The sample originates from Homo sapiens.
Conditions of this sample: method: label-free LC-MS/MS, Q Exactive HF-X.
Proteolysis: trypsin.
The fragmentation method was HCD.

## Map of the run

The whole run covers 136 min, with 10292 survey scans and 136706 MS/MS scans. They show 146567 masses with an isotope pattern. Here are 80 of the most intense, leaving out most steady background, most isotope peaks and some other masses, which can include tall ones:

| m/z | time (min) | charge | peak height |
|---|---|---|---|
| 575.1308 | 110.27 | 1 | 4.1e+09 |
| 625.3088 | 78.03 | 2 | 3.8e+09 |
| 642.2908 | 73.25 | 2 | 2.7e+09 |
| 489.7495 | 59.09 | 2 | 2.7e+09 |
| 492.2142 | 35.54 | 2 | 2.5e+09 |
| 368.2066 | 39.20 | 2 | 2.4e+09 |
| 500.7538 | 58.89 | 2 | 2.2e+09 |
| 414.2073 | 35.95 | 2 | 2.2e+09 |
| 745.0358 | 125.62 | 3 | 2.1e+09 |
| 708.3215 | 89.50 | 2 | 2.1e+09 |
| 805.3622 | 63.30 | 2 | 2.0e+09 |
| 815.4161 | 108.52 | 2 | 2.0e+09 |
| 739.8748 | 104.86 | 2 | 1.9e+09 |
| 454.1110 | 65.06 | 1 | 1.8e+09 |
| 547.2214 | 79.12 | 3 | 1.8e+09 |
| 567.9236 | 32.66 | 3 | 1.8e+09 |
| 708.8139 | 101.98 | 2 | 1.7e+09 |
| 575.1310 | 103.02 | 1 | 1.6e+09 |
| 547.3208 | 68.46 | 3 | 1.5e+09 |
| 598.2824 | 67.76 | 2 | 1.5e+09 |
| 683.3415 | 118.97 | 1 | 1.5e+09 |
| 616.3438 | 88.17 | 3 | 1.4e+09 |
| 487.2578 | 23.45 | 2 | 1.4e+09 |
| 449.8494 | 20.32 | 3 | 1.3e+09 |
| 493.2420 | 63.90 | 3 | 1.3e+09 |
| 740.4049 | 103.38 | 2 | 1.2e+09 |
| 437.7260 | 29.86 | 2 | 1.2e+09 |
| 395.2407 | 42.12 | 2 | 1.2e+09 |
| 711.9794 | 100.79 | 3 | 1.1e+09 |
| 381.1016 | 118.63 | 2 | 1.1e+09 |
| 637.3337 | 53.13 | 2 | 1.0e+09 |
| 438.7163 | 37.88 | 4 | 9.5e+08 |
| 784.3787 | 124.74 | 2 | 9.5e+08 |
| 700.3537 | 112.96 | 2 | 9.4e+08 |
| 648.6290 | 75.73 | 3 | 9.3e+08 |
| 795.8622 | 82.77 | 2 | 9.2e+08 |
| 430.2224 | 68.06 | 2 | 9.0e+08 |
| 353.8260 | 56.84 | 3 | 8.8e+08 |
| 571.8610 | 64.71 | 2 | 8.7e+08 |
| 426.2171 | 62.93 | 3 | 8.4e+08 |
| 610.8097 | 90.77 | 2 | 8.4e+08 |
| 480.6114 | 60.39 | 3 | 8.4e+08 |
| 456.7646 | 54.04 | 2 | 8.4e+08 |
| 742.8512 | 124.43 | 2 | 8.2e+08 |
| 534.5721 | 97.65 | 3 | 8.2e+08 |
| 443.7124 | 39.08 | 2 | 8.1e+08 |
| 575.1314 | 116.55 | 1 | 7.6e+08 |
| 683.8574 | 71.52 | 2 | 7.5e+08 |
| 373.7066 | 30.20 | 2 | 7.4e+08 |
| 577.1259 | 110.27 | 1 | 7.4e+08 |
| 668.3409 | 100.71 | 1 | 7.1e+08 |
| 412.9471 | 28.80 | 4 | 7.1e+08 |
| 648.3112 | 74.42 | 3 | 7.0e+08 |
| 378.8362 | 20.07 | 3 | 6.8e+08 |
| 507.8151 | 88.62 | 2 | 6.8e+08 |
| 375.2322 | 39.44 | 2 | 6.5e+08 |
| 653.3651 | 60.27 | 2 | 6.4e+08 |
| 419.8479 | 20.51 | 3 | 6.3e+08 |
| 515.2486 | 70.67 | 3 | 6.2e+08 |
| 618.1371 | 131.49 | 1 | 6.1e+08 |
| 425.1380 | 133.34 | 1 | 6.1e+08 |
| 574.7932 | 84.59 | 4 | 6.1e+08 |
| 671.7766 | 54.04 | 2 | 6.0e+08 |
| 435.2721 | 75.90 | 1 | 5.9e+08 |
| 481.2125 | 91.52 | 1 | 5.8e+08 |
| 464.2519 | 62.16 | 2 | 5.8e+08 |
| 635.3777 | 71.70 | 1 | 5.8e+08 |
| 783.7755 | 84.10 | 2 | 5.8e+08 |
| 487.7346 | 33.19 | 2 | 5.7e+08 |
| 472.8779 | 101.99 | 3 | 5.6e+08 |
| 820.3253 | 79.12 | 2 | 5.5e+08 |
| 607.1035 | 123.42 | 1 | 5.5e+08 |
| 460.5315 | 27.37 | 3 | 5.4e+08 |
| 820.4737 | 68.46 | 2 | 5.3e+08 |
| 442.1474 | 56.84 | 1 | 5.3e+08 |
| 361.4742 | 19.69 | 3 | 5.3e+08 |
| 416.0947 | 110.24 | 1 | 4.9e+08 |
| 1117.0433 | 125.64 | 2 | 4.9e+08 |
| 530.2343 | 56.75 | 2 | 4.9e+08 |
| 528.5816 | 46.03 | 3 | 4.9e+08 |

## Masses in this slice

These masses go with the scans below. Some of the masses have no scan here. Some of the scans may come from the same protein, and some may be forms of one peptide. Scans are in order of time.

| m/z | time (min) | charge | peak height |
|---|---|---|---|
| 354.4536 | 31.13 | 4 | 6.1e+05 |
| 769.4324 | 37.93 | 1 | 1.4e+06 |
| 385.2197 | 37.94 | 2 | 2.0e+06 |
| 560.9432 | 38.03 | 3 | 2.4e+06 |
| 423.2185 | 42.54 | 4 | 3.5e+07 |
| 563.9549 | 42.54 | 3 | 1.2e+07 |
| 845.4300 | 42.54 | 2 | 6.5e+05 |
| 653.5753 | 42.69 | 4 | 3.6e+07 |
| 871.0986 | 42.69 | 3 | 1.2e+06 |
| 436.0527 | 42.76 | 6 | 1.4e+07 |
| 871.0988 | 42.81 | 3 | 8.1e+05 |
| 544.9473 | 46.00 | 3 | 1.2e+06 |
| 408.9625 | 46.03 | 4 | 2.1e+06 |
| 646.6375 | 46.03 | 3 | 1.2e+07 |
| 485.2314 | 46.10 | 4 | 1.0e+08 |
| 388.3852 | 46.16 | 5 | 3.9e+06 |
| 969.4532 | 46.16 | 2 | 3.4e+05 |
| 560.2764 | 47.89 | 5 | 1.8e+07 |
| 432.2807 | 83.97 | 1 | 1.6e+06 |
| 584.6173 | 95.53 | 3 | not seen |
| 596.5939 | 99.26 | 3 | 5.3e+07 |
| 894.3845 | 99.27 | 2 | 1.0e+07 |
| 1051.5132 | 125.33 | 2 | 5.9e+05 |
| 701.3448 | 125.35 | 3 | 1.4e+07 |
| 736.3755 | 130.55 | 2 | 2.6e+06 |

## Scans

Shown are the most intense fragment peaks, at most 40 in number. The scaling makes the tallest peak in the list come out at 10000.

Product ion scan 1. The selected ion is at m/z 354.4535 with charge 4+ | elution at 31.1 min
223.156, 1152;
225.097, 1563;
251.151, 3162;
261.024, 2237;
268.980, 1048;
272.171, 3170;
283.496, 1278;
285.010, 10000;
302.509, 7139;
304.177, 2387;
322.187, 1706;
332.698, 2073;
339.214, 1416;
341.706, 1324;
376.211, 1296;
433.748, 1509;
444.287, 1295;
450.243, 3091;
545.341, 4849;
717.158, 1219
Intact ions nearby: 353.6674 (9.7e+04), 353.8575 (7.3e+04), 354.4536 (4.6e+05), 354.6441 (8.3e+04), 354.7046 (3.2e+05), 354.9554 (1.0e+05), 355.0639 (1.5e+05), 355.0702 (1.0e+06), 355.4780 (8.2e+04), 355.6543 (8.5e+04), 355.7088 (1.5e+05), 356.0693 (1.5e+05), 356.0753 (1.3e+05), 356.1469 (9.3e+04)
First choice: HLAQVPSHTVVAR
Estimated confidence: 0.99
Protein: Serotransferrin (TF, P02787)
Ion assignments:
223.156: a2
225.097: internal SH
251.151: b2
304.177: b3-H2O
322.187: b3
332.698: y6-H2O(2+)
341.706: y6(2+)
376.211: y7-H2O(2+)
433.748: y8(2+)
444.287: y4
450.243: b4
545.341: y5

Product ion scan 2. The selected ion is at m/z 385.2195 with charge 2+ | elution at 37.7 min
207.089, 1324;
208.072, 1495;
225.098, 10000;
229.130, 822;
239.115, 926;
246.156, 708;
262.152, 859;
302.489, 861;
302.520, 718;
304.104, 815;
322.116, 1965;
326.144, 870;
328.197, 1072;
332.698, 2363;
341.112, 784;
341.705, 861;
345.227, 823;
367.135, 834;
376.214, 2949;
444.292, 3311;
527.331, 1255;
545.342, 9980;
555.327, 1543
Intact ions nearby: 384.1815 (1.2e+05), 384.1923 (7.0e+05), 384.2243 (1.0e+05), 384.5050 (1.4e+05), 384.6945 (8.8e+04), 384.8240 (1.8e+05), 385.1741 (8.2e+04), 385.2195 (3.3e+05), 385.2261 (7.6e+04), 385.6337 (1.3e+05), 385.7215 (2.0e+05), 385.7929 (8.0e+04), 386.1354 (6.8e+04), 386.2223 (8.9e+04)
Compared with scan 1, this peptide measures about 645.36 Da lighter. Shared peaks include scan 1's y4, y5 and y6(2+).
First choice: SHTVVAR
Estimated confidence: 0.99
Protein: Serotransferrin (TF, P02787)
Ion assignments:
207.089: b2-H2O
225.098: b2
229.130: y2-NH3
239.115: internal HT
246.156: y2
326.144: b3
328.197: y3-NH3
332.698: y6-H2O(2+)
341.705: y6(2+)
345.227: y3
376.214: precursor-H2O(2+)
444.292: y4
527.331: y5-H2O
545.342: y5

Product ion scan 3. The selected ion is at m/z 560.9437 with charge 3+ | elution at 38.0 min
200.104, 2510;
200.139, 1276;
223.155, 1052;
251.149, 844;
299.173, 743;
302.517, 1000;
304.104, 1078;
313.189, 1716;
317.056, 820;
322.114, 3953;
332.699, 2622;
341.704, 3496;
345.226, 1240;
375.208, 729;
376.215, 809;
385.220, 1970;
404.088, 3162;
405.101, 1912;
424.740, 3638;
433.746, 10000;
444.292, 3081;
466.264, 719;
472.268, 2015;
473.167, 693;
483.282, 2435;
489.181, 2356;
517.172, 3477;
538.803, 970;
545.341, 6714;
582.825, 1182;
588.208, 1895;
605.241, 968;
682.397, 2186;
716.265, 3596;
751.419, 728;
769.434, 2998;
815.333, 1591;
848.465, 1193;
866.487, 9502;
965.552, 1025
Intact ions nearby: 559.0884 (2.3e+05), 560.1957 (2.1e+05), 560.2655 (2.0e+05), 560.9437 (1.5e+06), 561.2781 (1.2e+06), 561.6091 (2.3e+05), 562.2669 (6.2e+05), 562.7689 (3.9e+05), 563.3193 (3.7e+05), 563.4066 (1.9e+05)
Against scan 1, this peptide measures about 266.02 Da heavier. The peaks in common include scan 1's y4, y5, y6(2+) and y8(2+). Shifted by that mass: scan 1's b2 to 517.172 (b4 here), b3 to 588.208 (b5 here), b4 to 716.265 (b6 here).
First choice: DC(+47.98)HLAQVPSHTVVAR
Estimated confidence: 0.85
Close rivals: other 0.15
Protein: Serotransferrin (TF, P02787)
Ion assignments:
200.104: internal AQ
223.155: internal HL-CO
251.149: internal HL
299.173: internal AQV
313.189: internal LAQ
332.699: y6-H2O(2+)
341.704: y6(2+)
345.226: y3
376.215: y7-H2O(2+)
385.220: y7(2+)
404.088: b3
424.740: y8-H2O(2+)
433.746: y8(2+)
444.292: y4
472.268: y13(3+)
483.282: y9(2+)
517.172: b4
538.803: y10-NH3(2+)
545.341: y5
582.825: y11(2+)
588.208: b5
682.397: y6
716.265: b6
751.419: y7-H2O
769.434: y7
815.333: b7
848.465: y8-H2O
866.487: y8
965.552: y9

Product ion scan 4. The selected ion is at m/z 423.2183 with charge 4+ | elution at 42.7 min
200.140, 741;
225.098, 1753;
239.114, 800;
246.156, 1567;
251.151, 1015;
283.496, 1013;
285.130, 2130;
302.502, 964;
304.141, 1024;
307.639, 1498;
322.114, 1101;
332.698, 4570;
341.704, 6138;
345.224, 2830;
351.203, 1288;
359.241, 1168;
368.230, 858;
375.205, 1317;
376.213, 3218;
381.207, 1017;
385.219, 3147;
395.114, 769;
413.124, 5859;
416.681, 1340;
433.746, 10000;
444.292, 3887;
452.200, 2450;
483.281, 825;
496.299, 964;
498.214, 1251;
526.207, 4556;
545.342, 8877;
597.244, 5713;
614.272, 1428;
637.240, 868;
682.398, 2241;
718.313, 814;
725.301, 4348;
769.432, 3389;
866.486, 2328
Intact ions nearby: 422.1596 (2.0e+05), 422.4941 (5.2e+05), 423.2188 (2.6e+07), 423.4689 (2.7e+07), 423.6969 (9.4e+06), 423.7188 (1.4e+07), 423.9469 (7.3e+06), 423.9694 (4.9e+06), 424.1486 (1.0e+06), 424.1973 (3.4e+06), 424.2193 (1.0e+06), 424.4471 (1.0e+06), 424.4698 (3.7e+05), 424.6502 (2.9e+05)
Relative to scan 3, the neutral mass is about 9.03 Da heavier. Recurring here: scan 3's y5, y6, y6(2+), y7, y7(2+), y8, y8(2+) and y9(2+). Moved by the same mass: that scan's b3 to 413.124, b4 to 526.207, b5 to 597.244, b6 to 725.301.
First choice: DC(+57.02)HLAQVPSHTVVAR
Estimated confidence: 0.99
Protein: Serotransferrin (TF, P02787)
Ion assignments:
225.098: internal SH
239.114: internal HT
246.156: y2
251.151: internal HL
332.698: y6-H2O(2+)
341.704: y6(2+)
345.224: y3
376.213: y7-H2O(2+)
385.219: y7(2+)
395.114: b3-H2O
413.124: b3
433.746: y8(2+)
444.292: y4
483.281: y9(2+)
498.214: a4
526.207: b4
545.342: y5
597.244: b5
682.398: y6
725.301: b6
769.432: y7
866.486: y8

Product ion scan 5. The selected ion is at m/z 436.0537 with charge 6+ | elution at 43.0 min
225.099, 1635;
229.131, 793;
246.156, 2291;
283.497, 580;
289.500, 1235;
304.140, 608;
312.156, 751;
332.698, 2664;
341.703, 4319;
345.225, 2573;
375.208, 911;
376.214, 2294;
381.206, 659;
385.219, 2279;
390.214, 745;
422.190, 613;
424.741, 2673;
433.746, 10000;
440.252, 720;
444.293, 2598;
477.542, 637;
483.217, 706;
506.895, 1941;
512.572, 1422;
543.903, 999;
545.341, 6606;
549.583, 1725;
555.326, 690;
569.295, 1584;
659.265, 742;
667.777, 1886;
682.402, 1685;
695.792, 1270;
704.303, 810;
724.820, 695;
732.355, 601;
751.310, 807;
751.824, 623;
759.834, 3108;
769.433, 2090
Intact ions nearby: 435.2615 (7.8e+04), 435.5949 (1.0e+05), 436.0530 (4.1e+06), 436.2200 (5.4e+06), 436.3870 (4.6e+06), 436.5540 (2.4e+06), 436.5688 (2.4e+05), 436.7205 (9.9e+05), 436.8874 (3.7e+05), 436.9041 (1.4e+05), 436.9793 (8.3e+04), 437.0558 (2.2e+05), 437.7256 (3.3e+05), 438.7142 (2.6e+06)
Against scan 4, the neutral mass is about 921.43 Da heavier. Recurring here: scan 4's y3, y4, y5, y6, y6(2+), y7, y7(2+) and y8(2+).
First choice: KPVDEYKDC(+119.00)HLAQVPSHTVVAR
Estimated confidence: 0.85
Close rivals: other 0.15
Protein: Serotransferrin (TF, P02787)
Ion assignments:
225.099: internal SH
229.131: y2-NH3
246.156: y2
289.500: y8(3+)
312.156: internal PVD
332.698: y6-H2O(2+)
341.703: y6(2+)
345.225: y3
376.214: y7-H2O(2+)
385.219: y7(2+)
424.741: y8-H2O(2+)
433.746: y8(2+)
440.252: b4
444.293: y4
483.217: b11(3+)
506.895: b12(3+)
545.341: y5
549.583: b13(3+)
569.295: b5
659.265: b10-NH3(2+)
667.777: b10(2+)
682.402: y6
732.355: b6
759.834: b12(2+)
769.433: y7

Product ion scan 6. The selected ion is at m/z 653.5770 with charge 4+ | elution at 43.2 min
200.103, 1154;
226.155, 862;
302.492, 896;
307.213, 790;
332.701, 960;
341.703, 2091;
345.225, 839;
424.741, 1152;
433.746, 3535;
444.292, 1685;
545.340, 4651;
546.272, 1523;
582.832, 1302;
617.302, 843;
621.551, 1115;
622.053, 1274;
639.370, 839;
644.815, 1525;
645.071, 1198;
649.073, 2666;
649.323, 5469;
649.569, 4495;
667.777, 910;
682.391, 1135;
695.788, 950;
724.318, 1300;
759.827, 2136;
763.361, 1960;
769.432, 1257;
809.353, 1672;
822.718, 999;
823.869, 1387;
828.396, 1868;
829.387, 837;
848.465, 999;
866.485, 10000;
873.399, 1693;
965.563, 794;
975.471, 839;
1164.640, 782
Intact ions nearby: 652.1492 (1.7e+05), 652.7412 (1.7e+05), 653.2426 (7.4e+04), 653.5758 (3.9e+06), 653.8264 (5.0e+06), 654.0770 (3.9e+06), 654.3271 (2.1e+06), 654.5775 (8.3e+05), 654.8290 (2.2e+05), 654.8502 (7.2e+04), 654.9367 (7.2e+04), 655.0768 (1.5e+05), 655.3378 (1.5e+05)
The same neutral mass as scan 5, in a different charge state and at about the same time. Recurring here: scan 5's b10(2+), y3, y4, y5, y6, y6(2+), y7 and y8(2+).
First choice: KPVDEYKDC(+119.00)HLAQVPSHTVVAR
Estimated confidence: 0.85
Close rivals: other 0.15
Protein: Serotransferrin (TF, P02787)
Ion assignments:
200.103: internal AQ
226.155: b2
307.213: b3-H2O
332.701: y6-H2O(2+)
341.703: y6(2+)
345.225: y3
424.741: y8-H2O(2+)
433.746: y8(2+)
444.292: y4
545.340: y5
546.272: y14(3+)
582.832: y11(2+)
621.551: y21(4+)
639.370: y12(2+)
649.073: precursor-H2O(4+)
649.323: precursor-NH3(4+)
649.569: precursor-NH3(4+) 13C
667.777: b10(2+)
682.391: y6
724.318: b11(2+)
769.432: y7
823.869: b13(2+)
828.396: y21(3+)
848.465: y8-H2O
866.485: y8
873.399: b14(2+)
965.563: y9
975.471: b8
1164.640: y11

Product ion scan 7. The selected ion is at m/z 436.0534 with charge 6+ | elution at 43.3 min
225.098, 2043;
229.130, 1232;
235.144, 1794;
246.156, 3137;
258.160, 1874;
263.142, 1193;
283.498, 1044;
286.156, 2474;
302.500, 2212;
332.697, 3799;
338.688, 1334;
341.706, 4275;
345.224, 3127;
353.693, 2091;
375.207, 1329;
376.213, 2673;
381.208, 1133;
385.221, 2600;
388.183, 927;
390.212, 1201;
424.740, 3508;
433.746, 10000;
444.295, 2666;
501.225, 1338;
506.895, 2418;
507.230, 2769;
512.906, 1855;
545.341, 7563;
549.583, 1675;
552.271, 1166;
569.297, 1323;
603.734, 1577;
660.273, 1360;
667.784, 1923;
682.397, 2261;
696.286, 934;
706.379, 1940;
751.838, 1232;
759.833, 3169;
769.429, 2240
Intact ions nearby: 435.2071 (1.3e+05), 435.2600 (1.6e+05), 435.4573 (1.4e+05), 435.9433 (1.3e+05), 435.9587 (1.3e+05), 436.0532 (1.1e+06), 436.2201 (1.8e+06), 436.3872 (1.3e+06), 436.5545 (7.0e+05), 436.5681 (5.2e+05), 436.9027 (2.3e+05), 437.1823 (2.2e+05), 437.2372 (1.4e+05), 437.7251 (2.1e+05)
The same precursor as scan 5 and at about the same time. The peaks in common include that scan's y3, y4, y5, y6, y6(2+), y7, y7(2+) and y8(2+).
First choice: KPVDEYKDC(+119.00)HLAQVPSHTVVAR
Estimated confidence: 0.80
Close rivals: other 0.20
Protein: Serotransferrin (TF, P02787), if the peptide is right
Ion assignments:
225.098: internal SH
229.130: y2-NH3
246.156: y2
332.697: y6-H2O(2+)
341.706: y6(2+)
345.224: y3
376.213: y7-H2O(2+)
385.221: y7(2+)
424.740: y8-H2O(2+)
433.746: y8(2+)
444.295: y4
506.895: b12(3+)
507.230: b12(3+) 13C
545.341: y5
549.583: b13(3+)
552.271: b5-NH3
569.297: b5
667.784: b10(2+)
682.397: y6
759.833: b12(2+)
769.429: y7

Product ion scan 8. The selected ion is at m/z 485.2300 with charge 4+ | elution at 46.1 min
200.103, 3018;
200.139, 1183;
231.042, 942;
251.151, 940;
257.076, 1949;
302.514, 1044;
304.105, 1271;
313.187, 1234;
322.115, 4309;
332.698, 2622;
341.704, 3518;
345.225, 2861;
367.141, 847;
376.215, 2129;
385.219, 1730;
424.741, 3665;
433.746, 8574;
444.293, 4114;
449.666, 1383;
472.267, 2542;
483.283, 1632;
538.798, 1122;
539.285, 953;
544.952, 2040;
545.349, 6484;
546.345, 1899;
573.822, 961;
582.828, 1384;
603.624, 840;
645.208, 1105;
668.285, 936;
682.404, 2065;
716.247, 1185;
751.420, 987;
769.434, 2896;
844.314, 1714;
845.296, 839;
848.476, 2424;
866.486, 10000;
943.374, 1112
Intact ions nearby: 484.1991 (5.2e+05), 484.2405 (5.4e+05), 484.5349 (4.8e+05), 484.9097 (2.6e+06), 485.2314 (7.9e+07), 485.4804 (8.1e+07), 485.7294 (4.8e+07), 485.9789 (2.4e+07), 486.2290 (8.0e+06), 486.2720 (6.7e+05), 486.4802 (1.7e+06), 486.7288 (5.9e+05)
Relative to scan 4, this peptide measures about 248.05 Da heavier. The peaks in common include that scan's y4, y6, y6(2+), y7, y7(2+), y8, y8(2+) and y9(2+). Shifted by that mass: scan 4's b5 to 845.296.
First choice: DC(+305.07)HLAQVPSHTVVAR
Estimated confidence: 0.85
Close rivals: other 0.15
Protein: Serotransferrin (TF, P02787)
Ion assignments:
200.103: internal AQ
251.151: internal HL
313.187: internal LAQ
332.698: y6-H2O(2+)
341.704: y6(2+)
345.225: y3
376.215: y7-H2O(2+)
385.219: y7(2+)
424.741: y8-H2O(2+)
433.746: y8(2+)
444.293: y4
472.267: y13(3+)
483.283: y9(2+)
538.798: y10-NH3(2+)
573.822: y11-H2O(2+)
582.828: y11(2+)
682.404: y6
751.420: y7-H2O
769.434: y7
845.296: b5
848.476: y8-H2O
866.486: y8

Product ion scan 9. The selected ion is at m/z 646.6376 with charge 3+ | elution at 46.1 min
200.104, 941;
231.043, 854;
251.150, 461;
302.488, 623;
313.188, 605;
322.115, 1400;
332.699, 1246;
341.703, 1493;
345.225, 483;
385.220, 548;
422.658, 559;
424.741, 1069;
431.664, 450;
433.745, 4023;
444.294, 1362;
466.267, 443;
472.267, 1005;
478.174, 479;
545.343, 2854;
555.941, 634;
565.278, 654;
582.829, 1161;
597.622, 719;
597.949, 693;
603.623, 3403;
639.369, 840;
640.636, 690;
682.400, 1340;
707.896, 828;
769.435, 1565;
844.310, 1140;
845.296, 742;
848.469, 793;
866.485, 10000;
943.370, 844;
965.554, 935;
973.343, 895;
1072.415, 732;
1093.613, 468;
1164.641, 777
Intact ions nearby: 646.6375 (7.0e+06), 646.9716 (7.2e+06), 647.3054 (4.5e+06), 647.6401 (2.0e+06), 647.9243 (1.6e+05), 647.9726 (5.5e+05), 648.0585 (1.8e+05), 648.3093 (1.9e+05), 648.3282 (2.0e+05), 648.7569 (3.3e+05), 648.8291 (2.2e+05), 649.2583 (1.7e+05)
The same neutral mass as scan 8, at another charge and at about the same time. Recurring here: scan 8's y6, y6(2+), y7, y7(2+), y8, y8(2+), y11(2+) and y13(3+).
First choice: DC(+305.07)HLAQVPSHTVVAR
Estimated confidence: 0.85
Close rivals: other 0.15
Protein: Serotransferrin (TF, P02787)
Ion assignments:
200.104: internal AQ
251.150: internal HL
313.188: internal LAQ
332.699: y6-H2O(2+)
341.703: y6(2+)
345.225: y3
385.220: y7(2+)
424.741: y8-H2O(2+)
433.745: y8(2+)
444.294: y4
472.267: y13(3+)
478.174: b6-H2O(2+)
545.343: y5
582.829: y11(2+)
639.369: y12(2+)
640.636: precursor-H2O(3+)
682.400: y6
707.896: y13(2+)
769.435: y7
845.296: b5
848.469: y8-H2O
866.485: y8
965.554: y9
973.343: b6
1072.415: b7
1093.613: y10
1164.641: y11

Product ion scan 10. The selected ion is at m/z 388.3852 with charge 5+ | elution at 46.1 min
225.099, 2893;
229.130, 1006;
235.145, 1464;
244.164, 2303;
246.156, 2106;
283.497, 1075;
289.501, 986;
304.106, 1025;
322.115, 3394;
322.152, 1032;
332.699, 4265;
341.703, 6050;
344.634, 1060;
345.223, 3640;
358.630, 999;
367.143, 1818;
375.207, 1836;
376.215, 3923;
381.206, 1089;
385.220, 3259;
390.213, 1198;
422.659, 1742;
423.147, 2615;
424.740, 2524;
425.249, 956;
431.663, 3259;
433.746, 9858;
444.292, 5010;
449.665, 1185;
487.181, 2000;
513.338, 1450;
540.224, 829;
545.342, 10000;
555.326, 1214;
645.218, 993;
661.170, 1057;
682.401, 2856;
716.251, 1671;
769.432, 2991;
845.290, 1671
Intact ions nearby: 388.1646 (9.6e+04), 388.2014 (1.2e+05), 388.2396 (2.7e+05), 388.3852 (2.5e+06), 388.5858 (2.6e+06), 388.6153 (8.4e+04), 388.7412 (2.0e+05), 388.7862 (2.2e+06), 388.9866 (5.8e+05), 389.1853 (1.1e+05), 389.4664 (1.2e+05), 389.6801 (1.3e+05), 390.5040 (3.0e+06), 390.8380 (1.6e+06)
Same neutral mass as scan 8, at another charge and at about the same time. Recurring here: that scan's b5, y3, y4, y6, y6(2+), y7, y7(2+) and y8(2+).
First choice: DC(+305.07)HLAQVPSHTVVAR
Estimated confidence: 0.85
Close rivals: other 0.15
Protein: Serotransferrin (TF, P02787)
Ion assignments:
225.099: internal SH
229.130: y2-NH3
246.156: y2
289.501: y8(3+)
322.152: internal PSH
332.699: y6-H2O(2+)
341.703: y6(2+)
345.223: y3
376.215: y7-H2O(2+)
385.220: y7(2+)
423.147: b5(2+)
424.740: y8-H2O(2+)
433.746: y8(2+)
444.292: y4
487.181: b6(2+)
545.342: y5
661.170: b3
682.401: y6
769.432: y7
845.290: b5

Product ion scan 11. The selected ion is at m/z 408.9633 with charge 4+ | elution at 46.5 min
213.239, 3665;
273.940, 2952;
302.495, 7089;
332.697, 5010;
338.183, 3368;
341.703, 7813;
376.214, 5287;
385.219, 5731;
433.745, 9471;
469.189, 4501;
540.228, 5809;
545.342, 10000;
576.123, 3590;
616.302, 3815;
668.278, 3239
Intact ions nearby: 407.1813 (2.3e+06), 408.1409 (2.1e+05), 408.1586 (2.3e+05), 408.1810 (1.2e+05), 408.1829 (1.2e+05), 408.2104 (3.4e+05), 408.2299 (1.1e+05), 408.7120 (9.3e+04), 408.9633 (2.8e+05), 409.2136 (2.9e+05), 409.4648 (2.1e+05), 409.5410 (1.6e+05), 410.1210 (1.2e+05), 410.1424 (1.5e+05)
Relative to scan 4, the neutral mass is about 57.02 Da lighter. The peaks in common include that scan's y5, y6(2+), y7(2+) and y8(2+). Shifted by that mass: that scan's b4 to 469.189, b5 to 540.228, b6 to 668.278.
First choice: DCHLAQVPSHTVVAR
Estimated confidence: 0.99
Protein: Serotransferrin (TF, P02787)
Ion assignments:
332.697: y6-H2O(2+)
338.183: internal HTV
341.703: y6(2+)
376.214: y7-H2O(2+)
385.219: y7(2+)
433.745: y8(2+)
469.189: b4
540.228: b5
545.342: y5
668.278: b6

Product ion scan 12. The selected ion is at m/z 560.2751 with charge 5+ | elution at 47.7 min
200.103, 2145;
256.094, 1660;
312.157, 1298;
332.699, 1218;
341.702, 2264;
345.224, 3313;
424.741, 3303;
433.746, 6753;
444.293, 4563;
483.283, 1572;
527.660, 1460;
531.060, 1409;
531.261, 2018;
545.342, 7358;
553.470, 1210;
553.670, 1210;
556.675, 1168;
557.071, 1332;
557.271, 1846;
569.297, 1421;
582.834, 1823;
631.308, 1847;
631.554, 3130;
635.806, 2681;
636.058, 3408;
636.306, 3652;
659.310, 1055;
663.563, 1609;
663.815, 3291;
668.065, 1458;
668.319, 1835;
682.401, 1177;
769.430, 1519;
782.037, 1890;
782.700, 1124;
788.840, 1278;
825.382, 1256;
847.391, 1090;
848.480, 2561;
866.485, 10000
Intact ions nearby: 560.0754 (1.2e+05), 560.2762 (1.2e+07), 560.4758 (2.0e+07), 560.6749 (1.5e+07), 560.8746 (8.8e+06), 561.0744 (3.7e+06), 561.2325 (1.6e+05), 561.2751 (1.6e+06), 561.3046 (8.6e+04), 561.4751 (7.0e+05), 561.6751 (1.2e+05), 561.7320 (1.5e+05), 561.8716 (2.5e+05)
First choice: KPVDEYKDC(+305.07)HLAQVPSHTVVAR
Estimated confidence: 0.35
Close rivals: other 0.65
Protein: Serotransferrin (TF, P02787), if the peptide is right
Ion assignments:
200.103: internal AQ
312.157: internal PVD
332.699: y6-H2O(2+)
341.702: y6(2+)
345.224: y3
424.741: y8-H2O(2+)
433.746: y8(2+)
444.293: y4
483.283: y9(2+)
545.342: y5
556.675: precursor-H2O(5+)
569.297: b5
582.834: y11(2+)
682.401: y6
769.430: y7
848.480: y8-H2O
866.485: y8

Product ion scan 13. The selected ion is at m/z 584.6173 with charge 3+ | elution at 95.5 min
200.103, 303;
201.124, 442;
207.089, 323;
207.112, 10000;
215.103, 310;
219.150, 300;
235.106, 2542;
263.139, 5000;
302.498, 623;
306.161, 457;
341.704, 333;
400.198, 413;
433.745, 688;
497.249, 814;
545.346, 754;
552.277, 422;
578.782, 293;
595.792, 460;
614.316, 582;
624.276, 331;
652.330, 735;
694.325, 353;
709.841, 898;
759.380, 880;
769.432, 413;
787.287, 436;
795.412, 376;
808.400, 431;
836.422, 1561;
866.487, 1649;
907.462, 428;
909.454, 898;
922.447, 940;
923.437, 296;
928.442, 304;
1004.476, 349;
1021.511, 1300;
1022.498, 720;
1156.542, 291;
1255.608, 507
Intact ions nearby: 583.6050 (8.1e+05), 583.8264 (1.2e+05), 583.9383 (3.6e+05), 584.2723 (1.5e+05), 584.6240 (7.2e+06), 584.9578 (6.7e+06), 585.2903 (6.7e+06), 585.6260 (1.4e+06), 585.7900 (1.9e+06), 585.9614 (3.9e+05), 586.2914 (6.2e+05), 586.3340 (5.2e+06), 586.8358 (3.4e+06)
First choice: DC(+119.00)HLAQVPSHTVVAR
Estimated confidence: 0.35
Close rivals: other 0.65
Protein: Serotransferrin (TF, P02787), if the peptide is right
Ion assignments:
341.704: y6(2+)
433.745: y8(2+)
545.346: y5
769.432: y7
787.287: b6
866.487: y8

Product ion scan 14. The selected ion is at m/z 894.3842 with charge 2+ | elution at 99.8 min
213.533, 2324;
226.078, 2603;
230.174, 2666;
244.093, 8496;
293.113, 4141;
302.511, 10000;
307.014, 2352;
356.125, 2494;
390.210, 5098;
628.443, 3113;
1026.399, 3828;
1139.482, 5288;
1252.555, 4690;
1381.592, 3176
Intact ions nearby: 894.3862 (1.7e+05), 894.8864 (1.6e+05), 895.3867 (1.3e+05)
First choice: DQYELLC(+305.07)LDNTR
Estimated confidence: 0.85
Close rivals: other 0.15
Protein: Serotransferrin (TF, P02787)
Ion assignments:
244.093: b2
293.113: internal YE
390.210: y3
1026.399: y6
1139.482: y7
1252.555: y8

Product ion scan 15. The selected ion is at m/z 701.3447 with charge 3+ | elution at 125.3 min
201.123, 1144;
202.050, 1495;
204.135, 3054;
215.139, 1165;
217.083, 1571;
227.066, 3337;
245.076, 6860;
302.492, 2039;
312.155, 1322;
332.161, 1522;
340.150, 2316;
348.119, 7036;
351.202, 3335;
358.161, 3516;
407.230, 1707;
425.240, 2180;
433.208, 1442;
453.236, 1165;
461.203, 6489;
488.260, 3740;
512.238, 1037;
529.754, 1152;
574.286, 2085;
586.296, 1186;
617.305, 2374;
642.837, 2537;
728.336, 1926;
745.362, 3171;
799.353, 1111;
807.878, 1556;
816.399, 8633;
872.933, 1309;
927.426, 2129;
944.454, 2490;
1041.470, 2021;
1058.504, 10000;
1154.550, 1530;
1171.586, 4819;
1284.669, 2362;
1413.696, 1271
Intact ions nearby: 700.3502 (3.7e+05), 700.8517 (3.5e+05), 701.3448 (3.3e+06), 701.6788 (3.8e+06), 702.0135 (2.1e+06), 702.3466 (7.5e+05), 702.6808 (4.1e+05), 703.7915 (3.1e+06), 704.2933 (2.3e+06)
First choice: EDLIW(+31.99)ELLNQAQEHFGK
Estimated confidence: 0.90
Protein: Serotransferrin (TF, P02787)
Ion assignments:
204.135: y2
217.083: a2
227.066: b2-H2O
245.076: b2
332.161: internal IW(+31.99)
340.150: b3-H2O
348.119: internal W(+31.99)E
351.202: y3
358.161: b3
453.236: b4-H2O
461.203: internal IW(+31.99)E
488.260: y4
529.754: y9(2+)
574.286: internal LIW(+31.99)E
586.296: y10(2+)
617.305: y5
642.837: y11(2+)
728.336: y6-NH3
745.362: y6
807.878: y13-NH3(2+)
816.399: y7
872.933: y14(2+)
927.426: y8-NH3
944.454: y8
1041.470: y9-NH3
1058.504: y9
1154.550: y10-NH3
1171.586: y10
1284.669: y11

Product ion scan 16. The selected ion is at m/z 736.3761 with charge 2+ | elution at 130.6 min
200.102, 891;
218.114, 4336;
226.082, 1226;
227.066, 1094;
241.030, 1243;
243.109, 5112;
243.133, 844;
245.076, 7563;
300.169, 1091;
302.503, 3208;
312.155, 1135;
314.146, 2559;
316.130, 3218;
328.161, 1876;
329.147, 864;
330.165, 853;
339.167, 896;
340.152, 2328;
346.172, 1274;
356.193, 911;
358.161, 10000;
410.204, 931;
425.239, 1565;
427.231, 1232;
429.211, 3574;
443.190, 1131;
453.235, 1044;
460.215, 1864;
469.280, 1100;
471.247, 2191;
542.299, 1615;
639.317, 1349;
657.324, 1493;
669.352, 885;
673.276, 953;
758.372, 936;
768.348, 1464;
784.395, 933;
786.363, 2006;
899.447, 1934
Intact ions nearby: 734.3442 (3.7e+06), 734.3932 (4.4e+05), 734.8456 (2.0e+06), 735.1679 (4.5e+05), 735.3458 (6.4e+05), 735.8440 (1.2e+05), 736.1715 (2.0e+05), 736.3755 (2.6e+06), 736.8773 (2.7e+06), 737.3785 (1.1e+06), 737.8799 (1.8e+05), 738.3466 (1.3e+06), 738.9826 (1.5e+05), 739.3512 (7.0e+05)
First choice: EDLIWELLNQAQ
Estimated confidence: 0.99
Protein: Serotransferrin (TF, P02787)
Ion assignments:
200.102: y2-H2O
218.114: y2
227.066: b2-H2O
243.109: internal NQ
243.133: internal EL
245.076: b2
300.169: internal IW
314.146: internal NQA
316.130: internal WE
328.161: y3-H2O
329.147: y3-NH3
330.165: a3
340.152: b3-H2O
346.172: y3
356.193: internal LNQ
358.161: b3
427.231: internal LNQA
429.211: internal IWE
443.190: y4-NH3
453.235: b4-H2O
460.215: y4
469.280: internal LLNQ
471.247: b4
542.299: internal LIWE
639.317: b5-H2O
657.324: b5
669.352: y6-NH3
758.372: a6
786.363: b6
899.447: b7

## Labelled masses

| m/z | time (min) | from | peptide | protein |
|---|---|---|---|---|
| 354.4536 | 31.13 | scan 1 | HLAQVPSHTVVAR | TF |
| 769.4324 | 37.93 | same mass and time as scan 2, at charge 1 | SHTVVAR | TF |
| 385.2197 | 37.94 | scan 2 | SHTVVAR | TF |
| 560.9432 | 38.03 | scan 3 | DC(+47.98)HLAQVPSHTVVAR | TF |
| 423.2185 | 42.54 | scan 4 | DC(+57.02)HLAQVPSHTVVAR | TF |
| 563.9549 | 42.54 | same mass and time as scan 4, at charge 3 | DC(+57.02)HLAQVPSHTVVAR | TF |
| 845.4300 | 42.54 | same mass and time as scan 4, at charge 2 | DC(+57.02)HLAQVPSHTVVAR | TF |
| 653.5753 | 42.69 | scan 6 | KPVDEYKDC(+119.00)HLAQVPSHTVVAR | TF |
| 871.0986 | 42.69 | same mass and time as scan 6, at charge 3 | KPVDEYKDC(+119.00)HLAQVPSHTVVAR | TF |
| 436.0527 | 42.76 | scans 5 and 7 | KPVDEYKDC(+119.00)HLAQVPSHTVVAR | TF |
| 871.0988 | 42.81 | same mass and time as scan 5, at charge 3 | KPVDEYKDC(+119.00)HLAQVPSHTVVAR | TF |
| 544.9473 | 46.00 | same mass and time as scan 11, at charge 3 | DCHLAQVPSHTVVAR | TF |
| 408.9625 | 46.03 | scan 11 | DCHLAQVPSHTVVAR | TF |
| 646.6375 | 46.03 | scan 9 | DC(+305.07)HLAQVPSHTVVAR | TF |
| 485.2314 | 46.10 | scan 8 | DC(+305.07)HLAQVPSHTVVAR | TF |
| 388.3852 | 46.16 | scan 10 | DC(+305.07)HLAQVPSHTVVAR | TF |
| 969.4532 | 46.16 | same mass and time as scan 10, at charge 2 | DC(+305.07)HLAQVPSHTVVAR | TF |
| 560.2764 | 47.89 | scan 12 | KPVDEYKDC(+305.07)HLAQVPSHTVVAR (only a guess) | TF, if the peptide is right |
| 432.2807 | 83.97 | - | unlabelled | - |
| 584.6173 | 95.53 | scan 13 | DC(+119.00)HLAQVPSHTVVAR (only a guess) | TF, if the peptide is right |
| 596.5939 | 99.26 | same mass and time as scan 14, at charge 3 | DQYELLC(+305.07)LDNTR | TF |
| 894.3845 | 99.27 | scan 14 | DQYELLC(+305.07)LDNTR | TF |
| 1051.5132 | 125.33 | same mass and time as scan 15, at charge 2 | EDLIW(+31.99)ELLNQAQEHFGK | TF |
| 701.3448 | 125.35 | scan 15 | EDLIW(+31.99)ELLNQAQEHFGK | TF |
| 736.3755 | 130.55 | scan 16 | EDLIWELLNQAQ | TF |

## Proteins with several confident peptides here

- Scans 1, 2, 3, 4, 5, 6, 8, 9, 10, 11, 14, 15 and 16: 7 peptides of Serotransferrin (TF, P02787). These scans cover residues 240-273 and 279-295 of its 698 residues. Scans 7, 12 and 13 may belong here too.